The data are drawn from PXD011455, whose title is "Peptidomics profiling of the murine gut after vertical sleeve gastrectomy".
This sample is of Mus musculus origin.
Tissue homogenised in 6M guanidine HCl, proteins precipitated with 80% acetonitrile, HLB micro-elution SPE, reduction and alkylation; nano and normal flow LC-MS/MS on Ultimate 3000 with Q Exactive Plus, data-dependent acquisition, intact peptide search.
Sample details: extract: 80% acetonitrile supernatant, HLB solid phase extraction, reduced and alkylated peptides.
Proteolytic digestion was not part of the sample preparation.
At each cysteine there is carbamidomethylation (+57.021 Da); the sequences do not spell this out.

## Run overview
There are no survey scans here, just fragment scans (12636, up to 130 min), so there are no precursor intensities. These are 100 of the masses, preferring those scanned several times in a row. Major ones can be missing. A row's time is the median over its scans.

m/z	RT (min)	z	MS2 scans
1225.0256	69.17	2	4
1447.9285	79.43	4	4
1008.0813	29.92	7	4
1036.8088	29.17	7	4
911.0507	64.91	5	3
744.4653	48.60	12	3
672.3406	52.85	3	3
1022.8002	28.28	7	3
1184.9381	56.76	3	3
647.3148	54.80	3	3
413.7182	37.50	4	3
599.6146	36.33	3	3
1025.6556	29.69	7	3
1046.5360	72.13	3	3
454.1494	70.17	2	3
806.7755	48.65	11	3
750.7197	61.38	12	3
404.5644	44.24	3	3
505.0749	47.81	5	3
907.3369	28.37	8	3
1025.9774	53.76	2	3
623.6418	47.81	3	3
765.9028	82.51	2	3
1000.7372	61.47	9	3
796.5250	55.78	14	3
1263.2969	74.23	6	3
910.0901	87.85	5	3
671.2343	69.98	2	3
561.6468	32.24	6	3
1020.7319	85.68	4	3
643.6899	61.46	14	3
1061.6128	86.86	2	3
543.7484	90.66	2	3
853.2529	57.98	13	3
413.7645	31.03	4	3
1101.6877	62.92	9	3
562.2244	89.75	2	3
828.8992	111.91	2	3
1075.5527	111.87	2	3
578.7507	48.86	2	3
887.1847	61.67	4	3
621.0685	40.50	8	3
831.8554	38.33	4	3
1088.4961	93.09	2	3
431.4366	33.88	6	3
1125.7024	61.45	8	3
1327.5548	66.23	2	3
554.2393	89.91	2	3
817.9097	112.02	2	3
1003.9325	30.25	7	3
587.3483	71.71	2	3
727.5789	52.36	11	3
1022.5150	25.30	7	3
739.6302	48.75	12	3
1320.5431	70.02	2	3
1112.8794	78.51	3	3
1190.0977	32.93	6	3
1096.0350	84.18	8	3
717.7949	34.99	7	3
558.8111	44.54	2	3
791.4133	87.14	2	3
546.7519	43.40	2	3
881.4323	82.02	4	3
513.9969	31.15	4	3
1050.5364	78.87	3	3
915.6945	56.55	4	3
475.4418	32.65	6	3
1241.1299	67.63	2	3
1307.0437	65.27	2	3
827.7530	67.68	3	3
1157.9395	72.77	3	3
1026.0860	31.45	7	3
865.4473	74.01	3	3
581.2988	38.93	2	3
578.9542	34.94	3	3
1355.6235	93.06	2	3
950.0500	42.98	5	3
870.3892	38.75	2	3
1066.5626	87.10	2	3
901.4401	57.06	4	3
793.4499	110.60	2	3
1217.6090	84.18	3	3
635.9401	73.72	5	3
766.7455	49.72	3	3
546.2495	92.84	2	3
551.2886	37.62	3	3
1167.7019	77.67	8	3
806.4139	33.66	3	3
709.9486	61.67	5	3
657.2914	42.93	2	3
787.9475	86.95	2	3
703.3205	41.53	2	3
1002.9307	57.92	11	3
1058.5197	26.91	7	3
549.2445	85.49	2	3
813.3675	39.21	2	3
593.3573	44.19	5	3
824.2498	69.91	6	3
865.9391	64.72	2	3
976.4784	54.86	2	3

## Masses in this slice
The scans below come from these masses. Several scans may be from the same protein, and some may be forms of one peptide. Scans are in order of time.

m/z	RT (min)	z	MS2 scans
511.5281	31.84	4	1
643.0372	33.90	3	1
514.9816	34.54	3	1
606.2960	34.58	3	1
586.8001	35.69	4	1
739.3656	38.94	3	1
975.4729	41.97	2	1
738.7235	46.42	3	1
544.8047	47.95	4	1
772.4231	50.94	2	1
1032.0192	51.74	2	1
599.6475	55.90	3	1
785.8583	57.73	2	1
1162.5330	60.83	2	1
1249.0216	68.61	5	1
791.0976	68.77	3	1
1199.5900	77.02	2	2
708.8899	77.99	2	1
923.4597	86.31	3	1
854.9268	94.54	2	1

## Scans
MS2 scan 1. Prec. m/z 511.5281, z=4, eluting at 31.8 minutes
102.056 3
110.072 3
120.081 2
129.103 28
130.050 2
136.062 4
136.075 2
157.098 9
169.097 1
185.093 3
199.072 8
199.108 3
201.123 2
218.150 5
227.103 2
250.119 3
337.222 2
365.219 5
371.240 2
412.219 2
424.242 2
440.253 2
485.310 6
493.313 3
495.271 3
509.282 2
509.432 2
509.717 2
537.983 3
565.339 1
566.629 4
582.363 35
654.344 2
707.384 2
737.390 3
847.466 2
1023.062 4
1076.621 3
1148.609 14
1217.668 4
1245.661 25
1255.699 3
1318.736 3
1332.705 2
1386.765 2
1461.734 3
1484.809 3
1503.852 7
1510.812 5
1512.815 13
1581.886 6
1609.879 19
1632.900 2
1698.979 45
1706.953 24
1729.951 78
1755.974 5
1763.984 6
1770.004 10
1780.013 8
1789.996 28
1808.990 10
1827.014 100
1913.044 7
Peak assignments: 218.150 y2 | 485.310 y5 | 582.363 y6 | 847.466 y9 | 424.242 y9^2 | 1076.621 y11 | 1318.736 y13 | 440.253 y13^3 | 1503.852 y15 | 1632.900 y16 | 1729.951 y17 | 1827.014 y18 | 130.050 b1 | 1461.734 b14 | 201.123 y2-NH3 | 565.339 y6-NH3 | 1808.990 y18-H2O | 199.072 b2-H2O | 102.056 a1 | 157.098 int. SP-CO | 169.097 int. PA | 185.093 int. SP | 199.108 int. PE-CO | 227.103 int. PE | 365.219 int. PPAV | 412.219 int. PEGK | 493.313 int. PPAVK | 654.344 int. PEGKLE | 110.072 H immonium
Likeliest peptide: [Acetyl]-SSPPEGKLETKAGHPPAVKA
Estimated confidence: 99%

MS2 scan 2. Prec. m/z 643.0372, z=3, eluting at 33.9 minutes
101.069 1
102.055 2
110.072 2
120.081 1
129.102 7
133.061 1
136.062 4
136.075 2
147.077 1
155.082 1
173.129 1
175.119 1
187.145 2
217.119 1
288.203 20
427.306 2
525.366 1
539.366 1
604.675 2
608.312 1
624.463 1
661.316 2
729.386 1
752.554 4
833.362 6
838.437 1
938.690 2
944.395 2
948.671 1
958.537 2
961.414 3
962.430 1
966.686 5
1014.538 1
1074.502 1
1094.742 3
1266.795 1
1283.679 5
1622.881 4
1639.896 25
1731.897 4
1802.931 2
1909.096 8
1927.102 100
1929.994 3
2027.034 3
Peak assignments: 175.119 y1 | 288.203 y2 | 661.316 y5 | 833.362 y7 | 961.414 y8 | 1074.502 y9 | 624.463 b5 | 752.554 b6 | 427.306 b7^2 | 966.686 b8 | 1094.742 b9 | 1266.795 b11 | 1639.896 b14 | 944.395 y8-NH3 | 948.671 b8-H2O | 539.366 b9-NH3^2 | 1622.881 b14-NH3 | 938.690 a8 | 1927.102 prec | 102.055 E immonium
Likeliest peptide: LLRIKKTIQGDEEDLR
Estimated confidence: 99%

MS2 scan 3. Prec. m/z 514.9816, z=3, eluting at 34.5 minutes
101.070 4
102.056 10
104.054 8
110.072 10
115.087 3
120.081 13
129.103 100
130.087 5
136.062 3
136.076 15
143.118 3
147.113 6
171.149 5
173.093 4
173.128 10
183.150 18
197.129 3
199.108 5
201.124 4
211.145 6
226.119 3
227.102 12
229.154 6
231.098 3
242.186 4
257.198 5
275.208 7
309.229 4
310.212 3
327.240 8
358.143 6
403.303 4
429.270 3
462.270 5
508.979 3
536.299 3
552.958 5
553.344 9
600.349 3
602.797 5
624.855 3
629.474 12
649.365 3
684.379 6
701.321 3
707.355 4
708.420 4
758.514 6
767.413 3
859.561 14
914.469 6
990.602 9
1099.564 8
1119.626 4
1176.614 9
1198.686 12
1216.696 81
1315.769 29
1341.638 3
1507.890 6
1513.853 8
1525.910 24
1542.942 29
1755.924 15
Peak assignments: 147.113 y1 | 275.208 y2 | 403.303 y3 | 629.474 y5 | 758.514 y6 | 859.561 y7 | 990.602 y8 | 1216.696 y10 | 1315.769 y11 | 327.240 b3 | 684.379 b6 | 914.469 b8 | 129.103 y1-H2O | 130.087 y1-NH3 | 257.198 y2-H2O | 1198.686 y10-H2O | 211.145 b2-NH3 | 309.229 b3-H2O | 310.212 b3-NH3 | 767.413 b7-H2O | 508.979 prec-H2O^3 | 358.143 int. PEM | 701.321 int. PEMTEI | 102.056 E immonium | 104.054 M immonium
Likeliest peptide: KVVPEMTEILKKK
Estimated confidence: 99%

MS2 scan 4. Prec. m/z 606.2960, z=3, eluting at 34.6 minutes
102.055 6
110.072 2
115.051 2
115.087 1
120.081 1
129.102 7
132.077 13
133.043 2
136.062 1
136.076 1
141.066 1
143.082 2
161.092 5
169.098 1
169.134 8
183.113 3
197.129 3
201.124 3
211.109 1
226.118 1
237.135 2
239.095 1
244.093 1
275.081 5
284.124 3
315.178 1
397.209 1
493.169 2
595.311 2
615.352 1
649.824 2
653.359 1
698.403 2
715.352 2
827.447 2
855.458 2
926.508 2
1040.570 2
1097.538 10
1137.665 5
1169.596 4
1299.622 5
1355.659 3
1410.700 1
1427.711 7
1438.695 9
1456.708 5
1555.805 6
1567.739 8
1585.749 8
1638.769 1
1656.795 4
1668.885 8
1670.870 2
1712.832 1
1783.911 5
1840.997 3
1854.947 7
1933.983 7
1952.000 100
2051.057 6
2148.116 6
Peak assignments: 161.092 y2 | 237.135 b2 | 698.403 b6 | 827.447 b7 | 926.508 b8 | 1169.596 b10 | 649.824 b11^2 | 1355.659 b12 | 1456.708 b13 | 1585.749 b14 | 1656.795 b15 | 143.082 y2-H2O | 1438.695 b13-H2O | 1567.739 b14-H2O | 1638.769 b15-H2O | 102.055 E immonium | 110.072 H immonium | 120.081 F immonium
Likeliest peptide: VHKSFVEVNEEGTEAAA
Estimated confidence: 99%

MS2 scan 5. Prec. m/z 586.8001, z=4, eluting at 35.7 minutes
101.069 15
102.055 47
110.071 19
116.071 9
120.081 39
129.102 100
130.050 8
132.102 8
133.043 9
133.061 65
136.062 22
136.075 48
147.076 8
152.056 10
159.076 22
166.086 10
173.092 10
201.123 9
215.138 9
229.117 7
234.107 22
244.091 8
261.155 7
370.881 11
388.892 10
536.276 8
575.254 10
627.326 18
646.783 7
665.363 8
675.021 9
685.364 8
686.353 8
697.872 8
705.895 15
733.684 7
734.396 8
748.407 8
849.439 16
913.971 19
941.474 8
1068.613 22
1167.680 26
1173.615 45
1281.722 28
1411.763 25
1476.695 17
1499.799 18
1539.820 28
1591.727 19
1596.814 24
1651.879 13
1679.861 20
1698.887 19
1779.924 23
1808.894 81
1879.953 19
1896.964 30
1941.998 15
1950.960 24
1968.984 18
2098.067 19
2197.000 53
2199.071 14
Peak assignments: 133.061 y2 | 234.107 y3 | 1068.613 b9 | 1167.680 b10 | 1281.722 b11 | 705.895 b12^2 | 1539.820 b13 | 1596.814 b14 | 849.439 b15^2 | 913.971 b16^2 | 1968.984 b18 | 2199.071 y22-NH3 | 1679.861 b15-H2O | 1808.894 b16-H2O | 1879.953 b17-H2O | 1950.960 b18-H2O | 102.055 E immonium | 110.071 H immonium | 120.081 F immonium
Likeliest peptide: KIVHKSFVEVNEEGTEAAAATGG
Estimated confidence: 99%

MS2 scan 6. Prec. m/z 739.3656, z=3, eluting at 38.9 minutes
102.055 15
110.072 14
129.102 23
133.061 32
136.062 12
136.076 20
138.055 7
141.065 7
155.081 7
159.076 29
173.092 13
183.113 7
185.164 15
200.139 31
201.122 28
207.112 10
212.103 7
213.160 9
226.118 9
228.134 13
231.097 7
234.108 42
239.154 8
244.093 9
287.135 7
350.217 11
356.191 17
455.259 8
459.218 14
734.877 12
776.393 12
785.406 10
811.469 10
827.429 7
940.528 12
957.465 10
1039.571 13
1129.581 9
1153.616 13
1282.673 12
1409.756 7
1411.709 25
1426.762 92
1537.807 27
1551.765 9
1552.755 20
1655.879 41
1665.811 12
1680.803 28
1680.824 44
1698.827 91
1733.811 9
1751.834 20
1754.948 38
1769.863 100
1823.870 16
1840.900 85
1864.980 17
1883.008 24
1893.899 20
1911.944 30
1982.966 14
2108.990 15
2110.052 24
Relative to scan 5, this peptide measures about 128.10 Da lighter. Recurring here: scan 5's y2 and y3. Shifted by that mass, divided by the ion's charge: that scan's b9 to 940.528 (b8 here), b11 to 1153.616 (b10 here), b13 to 1411.709 (b12 here), b15^2 to 785.406 (b14^2 here), b18 to 1840.900 (b17 here).
Peak assignments: 133.061 y2 | 234.108 y3 | 213.160 b2 | 350.217 b3 | 811.469 b7 | 940.528 b8 | 1153.616 b10 | 1282.673 b11 | 1411.709 b12 | 734.877 b13^2 | 785.406 b14^2 | 1698.827 b15 | 1769.863 b16 | 1840.900 b17 | 1911.944 b18 | 1982.966 b19 | 287.135 y4-H2O | 1551.765 b14-H2O | 1552.755 b14-NH3 | 776.393 b14-H2O^2 | 1680.824 b15-H2O | 1751.834 b16-H2O | 1823.870 b17-NH3 | 1893.899 b18-H2O | 185.164 a2 | 141.065 int. GT-H2O | 155.081 int. AT-H2O | 159.076 int. GT | 173.092 int. AT | 231.097 int. TE | 244.093 int. NE | 102.055 E immonium | 110.072 H immonium
Likeliest peptide: IVHKSFVEVNEEGTEAAAATGG
Estimated confidence: 99%

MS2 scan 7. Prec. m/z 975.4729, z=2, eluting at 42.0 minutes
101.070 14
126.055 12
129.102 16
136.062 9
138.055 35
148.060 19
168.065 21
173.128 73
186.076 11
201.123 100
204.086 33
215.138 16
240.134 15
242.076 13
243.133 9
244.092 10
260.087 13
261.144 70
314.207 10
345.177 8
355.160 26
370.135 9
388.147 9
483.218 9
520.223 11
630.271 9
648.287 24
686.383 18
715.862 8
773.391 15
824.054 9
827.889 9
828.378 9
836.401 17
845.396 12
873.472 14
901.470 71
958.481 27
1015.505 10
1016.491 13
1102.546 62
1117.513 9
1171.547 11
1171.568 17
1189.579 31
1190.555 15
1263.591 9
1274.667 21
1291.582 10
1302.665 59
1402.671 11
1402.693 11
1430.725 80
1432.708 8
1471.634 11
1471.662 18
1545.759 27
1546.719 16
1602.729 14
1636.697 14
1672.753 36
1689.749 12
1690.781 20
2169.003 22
Peak assignments: 148.060 y1 | 261.144 y2 | 520.223 y5 | 648.287 y6 | 201.123 b2 | 314.207 b3 | 686.383 b6 | 901.470 b8 | 958.481 b9 | 1015.505 b10 | 1102.546 b11 | 1189.579 b12 | 1302.665 b13 | 1430.725 b14 | 715.862 b14^2 | 1545.759 b15 | 845.396 b17^2 | 243.133 y2-H2O | 630.271 y6-H2O | 1171.568 b12-H2O | 1672.753 b17-NH3 | 836.401 b17-H2O^2 | 173.128 a2 | 873.472 a8 | 1274.667 a13 | 215.138 int. LT | 242.076 int. DGS-H2O | 244.092 int. QD | 260.087 int. DGS | 345.177 int. GSSL | 388.147 int. QDGS | 101.070 Q immonium
Likeliest peptide: TVLTDRSQGGSSLQDGSLE
Estimated confidence: 99%

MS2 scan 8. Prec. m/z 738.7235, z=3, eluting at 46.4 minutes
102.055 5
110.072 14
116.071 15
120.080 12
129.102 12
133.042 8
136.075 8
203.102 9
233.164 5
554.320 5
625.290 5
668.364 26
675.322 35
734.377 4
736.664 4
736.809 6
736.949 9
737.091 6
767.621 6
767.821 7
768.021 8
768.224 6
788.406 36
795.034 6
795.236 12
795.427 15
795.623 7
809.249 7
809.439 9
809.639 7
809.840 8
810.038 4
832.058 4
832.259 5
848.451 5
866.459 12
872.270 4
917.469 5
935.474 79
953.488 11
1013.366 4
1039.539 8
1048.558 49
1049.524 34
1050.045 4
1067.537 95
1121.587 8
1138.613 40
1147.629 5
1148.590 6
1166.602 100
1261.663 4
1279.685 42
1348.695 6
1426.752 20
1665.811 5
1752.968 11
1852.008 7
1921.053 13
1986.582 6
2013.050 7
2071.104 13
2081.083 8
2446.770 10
Peak assignments: 116.071 y1 | 203.102 y2 | 675.322 y6 | 788.406 y7 | 935.474 y8 | 1048.558 y9 | 1147.629 y10 | 1261.663 y11 | 1348.695 y12 | 554.320 b4 | 668.364 b5 | 866.459 b7 | 953.488 b8 | 1067.537 b9 | 1166.602 b10 | 1279.685 b11 | 1426.752 b12 | 1752.968 b15 | 1852.008 b16 | 1050.045 b18^2 | 917.469 y8-H2O | 848.451 b7-H2O | 1049.524 b9-H2O | 1148.590 b10-H2O | 2081.083 b18-H2O | 233.164 a2 | 1039.539 a9 | 1138.613 a10 | 110.072 H immonium | 120.080 F immonium | 133.042 C(cam) immonium
Likeliest peptide: FIRHNPTSNVLFLGRVCSP
Estimated confidence: 99%

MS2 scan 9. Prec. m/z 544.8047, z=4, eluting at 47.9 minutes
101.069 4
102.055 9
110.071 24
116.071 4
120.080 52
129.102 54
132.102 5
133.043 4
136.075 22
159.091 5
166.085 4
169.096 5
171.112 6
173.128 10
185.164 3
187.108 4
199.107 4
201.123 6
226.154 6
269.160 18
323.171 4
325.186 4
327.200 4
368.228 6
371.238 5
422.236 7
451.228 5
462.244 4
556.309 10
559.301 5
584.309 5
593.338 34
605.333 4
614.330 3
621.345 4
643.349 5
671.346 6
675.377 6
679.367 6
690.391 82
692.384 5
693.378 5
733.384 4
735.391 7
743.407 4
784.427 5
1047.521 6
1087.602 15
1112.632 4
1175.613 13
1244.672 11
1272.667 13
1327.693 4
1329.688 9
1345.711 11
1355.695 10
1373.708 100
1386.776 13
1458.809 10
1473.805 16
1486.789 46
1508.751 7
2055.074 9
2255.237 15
Peak assignments: 132.102 y1 | 269.160 y2 | 368.228 y3 | 593.338 y5 | 690.391 y6 | 1386.776 y12 | 1473.805 y13 | 692.384 y18^3 | 199.107 b2 | 327.200 b3 | 556.309 b5 | 1244.672 b11 | 1373.708 b12 | 1486.789 b13 | 614.330 b11-NH3^2 | 1355.695 b12-H2O | 735.391 b13-NH3^2 | 171.112 a2 | 1345.711 a12 | 1458.809 a13 | 226.154 int. PK | 323.171 int. PPQ | 325.186 int. PQV | 422.236 int. PPQV | 462.244 int. PQVH | 559.301 int. PPQVH | 101.069 Q immonium | 102.055 E immonium | 110.071 H immonium | 120.080 F immonium
Likeliest peptide: TPKTQFSGLRQELPPQVHL
Estimated confidence: 99%

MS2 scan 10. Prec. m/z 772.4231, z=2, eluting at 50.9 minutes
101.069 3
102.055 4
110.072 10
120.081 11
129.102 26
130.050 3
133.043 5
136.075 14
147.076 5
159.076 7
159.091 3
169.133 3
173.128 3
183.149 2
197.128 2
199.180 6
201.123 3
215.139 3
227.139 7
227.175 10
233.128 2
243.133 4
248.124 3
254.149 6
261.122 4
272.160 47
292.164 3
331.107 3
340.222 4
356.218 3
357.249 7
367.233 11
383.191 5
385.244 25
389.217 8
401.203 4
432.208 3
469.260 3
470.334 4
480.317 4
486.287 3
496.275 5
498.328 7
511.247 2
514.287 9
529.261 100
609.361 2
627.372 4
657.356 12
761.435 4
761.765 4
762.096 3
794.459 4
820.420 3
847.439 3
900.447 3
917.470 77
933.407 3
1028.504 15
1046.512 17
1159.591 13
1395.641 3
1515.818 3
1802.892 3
Peak assignments: 147.076 y1 | 248.124 y2 | 432.208 y4 | 529.261 y5 | 657.356 y6 | 820.420 y7 | 917.470 y8 | 1046.512 y9 | 1159.591 y10 | 159.076 b2 | 272.160 b3 | 385.244 b4 | 498.328 b5 | 627.372 b6 | 130.050 y1-NH3 | 511.247 y5-H2O | 900.447 y8-NH3 | 1028.504 y9-H2O | 254.149 b3-H2O | 367.233 b4-H2O | 480.317 b5-H2O | 609.361 b6-H2O | 357.249 a4 | 470.334 a5 | 199.180 int. LL-CO | 215.139 int. LE-CO | 227.175 int. LL | 233.128 int. PY-CO | 243.133 int. LE | 261.122 int. PY | 292.164 int. YK | 356.218 int. LLE | 383.191 int. PPST | 389.217 int. PYK | 102.055 E immonium | 136.075 Y immonium
Likeliest peptide: SALLLEPYKPPSTQ
Estimated confidence: 99%

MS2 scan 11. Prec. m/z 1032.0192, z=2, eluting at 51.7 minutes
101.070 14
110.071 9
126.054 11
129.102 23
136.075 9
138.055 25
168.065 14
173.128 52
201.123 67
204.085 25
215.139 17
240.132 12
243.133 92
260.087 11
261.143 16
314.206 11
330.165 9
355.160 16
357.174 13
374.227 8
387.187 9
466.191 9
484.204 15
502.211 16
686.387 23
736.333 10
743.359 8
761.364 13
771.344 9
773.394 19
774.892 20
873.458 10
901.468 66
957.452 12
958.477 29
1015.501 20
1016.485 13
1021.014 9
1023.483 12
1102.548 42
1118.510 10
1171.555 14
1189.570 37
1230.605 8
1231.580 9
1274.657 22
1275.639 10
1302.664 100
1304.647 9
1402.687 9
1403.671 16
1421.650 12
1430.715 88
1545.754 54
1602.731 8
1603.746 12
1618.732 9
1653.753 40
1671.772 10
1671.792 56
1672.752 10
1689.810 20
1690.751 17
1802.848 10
Against scan 7, this peptide measures about 113.09 Da heavier. Shared peaks include scan 7's b8, b9, b10, b11, b12, b13, b14 and b15. Shifted by that mass: that scan's y2 to 374.227 (y3 here), y6 to 761.364 (y7 here).
Peak assignments: 261.143 y2 | 374.227 y3 | 761.364 y7 | 201.123 b2 | 314.206 b3 | 686.387 b6 | 901.468 b8 | 958.477 b9 | 1015.501 b10 | 1102.548 b11 | 1189.570 b12 | 1302.664 b13 | 1430.715 b14 | 1545.754 b15 | 773.394 b15^2 | 1689.810 b17 | 243.133 y2-H2O | 743.359 y7-H2O | 1171.555 b12-H2O | 1671.792 b17-H2O | 1672.752 b17-NH3 | 957.452 b19-H2O^2 | 173.128 a2 | 1274.657 a13 | 1023.483 prec-NH3^2 | 215.139 int. LT | 260.087 int. DGS | 330.165 int. LTD | 357.174 int. LQD | 387.187 int. GSLE | 101.070 Q immonium
Likeliest peptide: TVLTDRSQGGSSLQDGSLEL
Estimated confidence: 99%

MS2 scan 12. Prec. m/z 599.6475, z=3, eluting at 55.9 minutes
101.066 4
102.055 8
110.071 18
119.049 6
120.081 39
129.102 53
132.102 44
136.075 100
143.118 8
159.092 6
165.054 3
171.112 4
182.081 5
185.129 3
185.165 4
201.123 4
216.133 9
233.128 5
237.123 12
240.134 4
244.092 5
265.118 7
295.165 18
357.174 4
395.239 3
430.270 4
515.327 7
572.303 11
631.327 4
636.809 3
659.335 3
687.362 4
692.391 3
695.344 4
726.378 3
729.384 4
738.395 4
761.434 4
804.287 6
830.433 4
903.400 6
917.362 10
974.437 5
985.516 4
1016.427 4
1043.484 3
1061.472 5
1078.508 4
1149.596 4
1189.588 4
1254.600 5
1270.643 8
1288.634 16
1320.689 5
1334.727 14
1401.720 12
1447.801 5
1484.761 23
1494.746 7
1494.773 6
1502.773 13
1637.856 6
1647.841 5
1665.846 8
Peak assignments: 132.102 y1 | 295.165 y2 | 216.133 b2 | 572.303 b5 | 659.335 b6 | 903.400 b8 | 974.437 b9 | 1061.472 b10 | 1288.634 b12 | 1401.720 b13 | 1502.773 b14 | 1484.761 b14-H2O | 201.123 int. LS | 237.123 int. TY-CO | 244.092 int. DQ | 265.118 int. TY | 357.174 int. DQL | 102.055 E immonium | 136.075 Y immonium
Likeliest peptide: SKDQLSEDASKVITYL
Estimated confidence: 98%

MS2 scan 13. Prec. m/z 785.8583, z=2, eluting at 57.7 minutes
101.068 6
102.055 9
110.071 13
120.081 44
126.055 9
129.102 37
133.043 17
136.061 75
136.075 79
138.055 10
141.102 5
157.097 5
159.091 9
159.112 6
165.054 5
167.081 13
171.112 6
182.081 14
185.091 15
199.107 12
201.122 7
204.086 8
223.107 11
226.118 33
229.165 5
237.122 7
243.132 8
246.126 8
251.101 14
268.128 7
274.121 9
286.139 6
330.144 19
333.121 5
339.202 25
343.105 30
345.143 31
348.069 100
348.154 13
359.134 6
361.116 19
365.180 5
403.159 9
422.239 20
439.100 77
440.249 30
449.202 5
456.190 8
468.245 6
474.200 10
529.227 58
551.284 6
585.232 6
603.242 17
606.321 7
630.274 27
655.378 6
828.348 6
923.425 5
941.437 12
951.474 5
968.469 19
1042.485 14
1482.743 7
Peak assignments: 182.081 y1 | 345.143 y2 | 529.227 y4 | 630.274 y5 | 968.469 y8 | 361.116 b3 | 474.200 b4 | 603.242 b5 | 828.348 b7 | 941.437 b8 | 1042.485 b9 | 343.105 b3-H2O | 456.190 b4-H2O | 585.232 b5-H2O | 923.425 b8-H2O | 102.055 a1 | 333.121 a3 | 268.128 int. TPS-H2O | 286.139 int. TPS | 330.144 int. PSY-H2O | 339.202 int. PQI | 348.154 int. PSY | 440.249 int. PQIT | 449.202 int. TPSY | 468.245 int. LEPQ | 133.043 C(cam) immonium | 136.075 Y immonium
Likeliest peptide: EACLEPQITPSYY
Estimated confidence: 99%

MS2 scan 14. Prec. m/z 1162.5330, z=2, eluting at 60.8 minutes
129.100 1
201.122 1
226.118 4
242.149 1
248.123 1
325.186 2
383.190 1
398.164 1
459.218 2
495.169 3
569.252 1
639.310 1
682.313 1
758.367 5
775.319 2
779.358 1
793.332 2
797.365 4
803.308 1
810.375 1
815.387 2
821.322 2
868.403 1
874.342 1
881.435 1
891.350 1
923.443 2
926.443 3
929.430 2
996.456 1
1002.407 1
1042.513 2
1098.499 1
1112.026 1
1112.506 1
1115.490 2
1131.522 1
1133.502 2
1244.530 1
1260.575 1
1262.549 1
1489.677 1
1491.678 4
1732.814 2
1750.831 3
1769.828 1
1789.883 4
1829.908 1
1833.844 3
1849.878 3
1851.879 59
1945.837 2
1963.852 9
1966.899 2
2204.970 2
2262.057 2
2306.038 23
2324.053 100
Peak assignments: -
Likeliest peptide: not identified

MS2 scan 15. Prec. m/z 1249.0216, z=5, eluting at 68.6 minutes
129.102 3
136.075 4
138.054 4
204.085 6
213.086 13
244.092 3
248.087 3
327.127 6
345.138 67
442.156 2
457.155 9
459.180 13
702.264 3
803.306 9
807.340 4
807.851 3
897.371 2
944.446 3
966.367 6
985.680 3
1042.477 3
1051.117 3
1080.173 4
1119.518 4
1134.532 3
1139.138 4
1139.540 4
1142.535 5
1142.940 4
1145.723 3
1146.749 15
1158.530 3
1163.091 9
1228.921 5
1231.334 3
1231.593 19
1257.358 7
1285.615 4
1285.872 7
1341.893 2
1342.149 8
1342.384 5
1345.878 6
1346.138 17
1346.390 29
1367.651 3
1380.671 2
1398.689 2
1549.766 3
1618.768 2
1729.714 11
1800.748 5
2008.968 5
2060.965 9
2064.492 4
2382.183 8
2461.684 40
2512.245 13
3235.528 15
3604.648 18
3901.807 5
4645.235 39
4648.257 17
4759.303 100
Peak assignments: -
Likeliest peptide: unknown

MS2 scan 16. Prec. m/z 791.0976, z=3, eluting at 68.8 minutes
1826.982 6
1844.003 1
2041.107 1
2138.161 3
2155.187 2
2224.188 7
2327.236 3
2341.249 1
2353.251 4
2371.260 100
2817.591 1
Peak assignments: 1844.003 y15 | 2155.187 y18 | 1826.982 y15-NH3 | 2041.107 y17-NH3 | 2138.161 y18-NH3 | 2224.188 y19-H2O
Likeliest peptide: [Acetyl]-SSPTIPSRLYSLLFRRTSTF
Estimated confidence: 60%

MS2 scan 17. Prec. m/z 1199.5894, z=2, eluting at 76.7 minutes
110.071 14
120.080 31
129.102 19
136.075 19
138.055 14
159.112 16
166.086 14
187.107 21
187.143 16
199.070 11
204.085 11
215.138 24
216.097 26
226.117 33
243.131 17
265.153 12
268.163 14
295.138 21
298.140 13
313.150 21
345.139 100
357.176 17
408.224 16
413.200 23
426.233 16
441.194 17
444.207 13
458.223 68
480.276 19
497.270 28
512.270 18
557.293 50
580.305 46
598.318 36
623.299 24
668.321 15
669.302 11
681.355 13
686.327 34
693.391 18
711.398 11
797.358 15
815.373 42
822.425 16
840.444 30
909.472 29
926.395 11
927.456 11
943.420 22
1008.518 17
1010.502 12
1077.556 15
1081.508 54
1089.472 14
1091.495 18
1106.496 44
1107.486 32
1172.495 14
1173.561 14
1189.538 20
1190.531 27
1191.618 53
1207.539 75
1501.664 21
Peak assignments: 166.086 y1 | 265.153 y2 | 1191.618 y11 | 216.097 b2 | 345.139 b3 | 458.223 b4 | 557.293 b5 | 686.327 b6 | 815.373 b7 | 1106.496 b9 | 1207.539 b10 | 199.070 b2-NH3 | 441.194 b4-NH3 | 668.321 b6-H2O | 669.302 b6-NH3 | 797.358 b7-H2O | 1089.472 b9-NH3 | 1189.538 b10-H2O | 1501.664 b13-H2O | 159.112 int. SV-CO | 187.107 int. SV | 187.143 int. TL-CO | 215.138 int. TL | 226.117 int. PQ | 243.131 int. EI | 295.138 int. PQS-H2O | 313.150 int. PQS | 357.176 int. NEI | 426.233 int. PQSL | 497.270 int. PQSLA | 598.318 int. PQSLAT | 120.080 F immonium | 136.075 Y immonium | 1190.531 b10-H2O iso1
Likeliest peptide: TNEIVEEQYTPQSLATLESVF
Estimated confidence: 99%

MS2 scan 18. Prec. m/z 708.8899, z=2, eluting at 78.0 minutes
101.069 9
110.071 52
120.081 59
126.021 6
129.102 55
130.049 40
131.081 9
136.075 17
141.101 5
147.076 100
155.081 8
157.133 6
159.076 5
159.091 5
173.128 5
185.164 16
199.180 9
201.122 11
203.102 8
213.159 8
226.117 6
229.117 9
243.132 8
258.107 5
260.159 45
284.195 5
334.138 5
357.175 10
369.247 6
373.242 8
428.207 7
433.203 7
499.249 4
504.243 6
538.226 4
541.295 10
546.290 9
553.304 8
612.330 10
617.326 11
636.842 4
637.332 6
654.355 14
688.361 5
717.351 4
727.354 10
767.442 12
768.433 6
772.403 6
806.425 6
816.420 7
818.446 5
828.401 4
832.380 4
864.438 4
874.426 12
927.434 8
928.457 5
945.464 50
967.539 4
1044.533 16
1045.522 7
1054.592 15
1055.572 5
Peak assignments: 147.076 y1 | 260.159 y2 | 373.242 y3 | 229.117 b2 | 357.175 b3 | 428.207 b4 | 541.295 b5 | 612.330 b6 | 727.354 b7 | 874.426 b8 | 945.464 b9 | 1044.533 b10 | 130.049 y1-NH3 | 243.132 y2-NH3 | 201.122 a2 | 185.164 int. VL-CO | 213.159 int. VL | 258.107 int. EQ | 284.195 int. AVL | 334.138 int. ADF | 433.203 int. DFAV | 101.069 Q immonium | 120.081 F immonium
Likeliest peptide: VEQALADFAVLLQ
Estimated confidence: 99%

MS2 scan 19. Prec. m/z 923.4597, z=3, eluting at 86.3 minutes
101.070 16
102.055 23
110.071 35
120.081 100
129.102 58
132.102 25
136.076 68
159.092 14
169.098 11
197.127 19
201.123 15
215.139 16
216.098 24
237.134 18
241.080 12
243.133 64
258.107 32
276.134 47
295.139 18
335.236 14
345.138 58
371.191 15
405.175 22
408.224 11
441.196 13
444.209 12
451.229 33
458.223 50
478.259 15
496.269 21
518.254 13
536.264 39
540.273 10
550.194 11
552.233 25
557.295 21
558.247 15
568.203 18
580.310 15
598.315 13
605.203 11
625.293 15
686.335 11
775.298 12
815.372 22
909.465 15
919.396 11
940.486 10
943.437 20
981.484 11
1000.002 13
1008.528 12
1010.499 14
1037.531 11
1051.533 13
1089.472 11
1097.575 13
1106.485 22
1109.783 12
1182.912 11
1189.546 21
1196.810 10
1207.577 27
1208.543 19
Against scan 17, the neutral mass is about 370.19 Da heavier. Shared peaks include that scan's b2, b3, b4, b5, b6, b7 and b9.
Peak assignments: 132.102 y1 | 536.264 y4 | 216.098 b2 | 345.138 b3 | 458.223 b4 | 557.295 b5 | 686.335 b6 | 815.372 b7 | 943.437 b8 | 1106.485 b9 | 243.133 y2-H2O | 371.191 y3-H2O | 518.254 y4-H2O | 441.196 b4-NH3 | 540.273 b5-NH3 | 1089.472 b9-NH3 | 1189.546 b10-H2O | 197.127 int. TL-H2O | 201.123 int. SL | 215.139 int. TL | 258.107 int. EQ | 276.134 int. FQ | 405.175 int. FQE | 598.315 int. PQSLAT | 101.070 Q immonium | 102.055 E immonium | 120.081 F immonium | 136.076 Y immonium
Likeliest peptide: TNEIVEEQYTPQSLATLESVFQEL
Estimated confidence: 90%

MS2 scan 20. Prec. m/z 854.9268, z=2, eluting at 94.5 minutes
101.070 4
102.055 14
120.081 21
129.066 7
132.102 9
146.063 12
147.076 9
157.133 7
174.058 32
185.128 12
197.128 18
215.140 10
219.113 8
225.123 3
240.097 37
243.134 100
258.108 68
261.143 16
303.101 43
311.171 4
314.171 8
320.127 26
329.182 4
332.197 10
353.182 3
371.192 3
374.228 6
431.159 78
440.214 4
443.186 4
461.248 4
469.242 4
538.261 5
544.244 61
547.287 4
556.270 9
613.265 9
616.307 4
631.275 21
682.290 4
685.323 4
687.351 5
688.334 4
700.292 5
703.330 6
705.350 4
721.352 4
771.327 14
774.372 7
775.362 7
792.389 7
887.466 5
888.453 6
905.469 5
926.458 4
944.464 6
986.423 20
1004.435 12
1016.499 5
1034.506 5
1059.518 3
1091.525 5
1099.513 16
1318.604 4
Peak assignments: 132.102 y1 | 261.143 y2 | 374.228 y3 | 174.058 b1 | 303.101 b2 | 431.159 b3 | 544.244 b4 | 631.275 b5 | 1004.435 b9 | 243.134 y2-H2O | 613.265 b5-H2O | 700.292 b6-H2O | 771.327 b7-H2O | 986.423 b9-H2O | 1099.513 b10-H2O | 1318.604 b12-NH3 | 146.063 a1 | 157.133 int. AL-CO | 185.128 int. AL | 197.128 int. TL-H2O | 215.140 int. TL | 219.113 int. FA | 240.097 int. EQ-H2O | 258.108 int. EQ | 311.171 int. QLS-H2O | 314.171 int. ALE | 329.182 int. QLS | 332.197 int. LFA | 353.182 int. EQL-H2O | 371.192 int. EQL | 101.070 Q immonium | 102.055 E immonium | 120.081 F immonium
Likeliest peptide: [Acetyl]-MEQLSSANTLFALEL
Estimated confidence: 99%

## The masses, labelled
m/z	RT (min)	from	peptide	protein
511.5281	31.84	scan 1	[Acetyl]-SSPPEGKLETKAGHPPAVKA	Dap
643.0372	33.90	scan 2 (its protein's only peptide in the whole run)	LLRIKKTIQGDEEDLR	Napa (rests on one peptide)
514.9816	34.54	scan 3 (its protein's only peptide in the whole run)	KVVPEMTEILKKK	Etfa (rests on one peptide)
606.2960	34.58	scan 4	VHKSFVEVNEEGTEAAA	Serpinb1a
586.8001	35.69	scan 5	KIVHKSFVEVNEEGTEAAAATGG	Serpinb1a
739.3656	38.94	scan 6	IVHKSFVEVNEEGTEAAAATGG	Serpinb1a
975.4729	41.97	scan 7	TVLTDRSQGGSSLQDGSLE	Man2b1
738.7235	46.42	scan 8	FIRHNPTSNVLFLGRVCSP	Serpinb1a
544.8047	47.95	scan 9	TPKTQFSGLRQELPPQVHL	Man2b1
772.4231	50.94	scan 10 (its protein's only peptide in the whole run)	SALLLEPYKPPSTQ	Get3 (rests on one peptide)
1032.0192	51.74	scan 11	TVLTDRSQGGSSLQDGSLEL	Man2b1
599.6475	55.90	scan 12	SKDQLSEDASKVITYL	Scg2
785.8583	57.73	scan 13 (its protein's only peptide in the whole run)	EACLEPQITPSYY	Ssr4 (rests on one peptide)
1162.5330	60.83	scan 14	unlabelled	-
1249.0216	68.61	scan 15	unlabelled	-
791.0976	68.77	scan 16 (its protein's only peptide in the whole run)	[Acetyl]-SSPTIPSRLYSLLFRRTSTF (uncertain)	Uqcr10, if the peptide is right (rests on one peptide)
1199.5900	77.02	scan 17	TNEIVEEQYTPQSLATLESVF	Scg2
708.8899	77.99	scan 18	VEQALADFAVLLQ	Dpp7
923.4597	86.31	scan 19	TNEIVEEQYTPQSLATLESVFQEL	Scg2
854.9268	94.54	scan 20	[Acetyl]-MEQLSSANTLFALEL	Serpinb1a

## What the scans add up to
- Scans 4, 5, 6, 8 and 20: 5 peptides of Leukocyte elastase inhibitor A (Serpinb1a, Q9D154). These scans cover residues 1-15, 317-339 and 361-379 of its 379 residues.
- Scans 7, 9 and 11: 3 peptides of Lysosomal alpha-mannosidase (Man2b1, O09159). These scans cover residues 793-812 and 885-903 of its 1013 residues.
- Scans 12, 17 and 19: 3 peptides of Secretogranin-2 (Scg2, Q03517). These scans cover residues 184-207 and 301-316 of its 617 residues.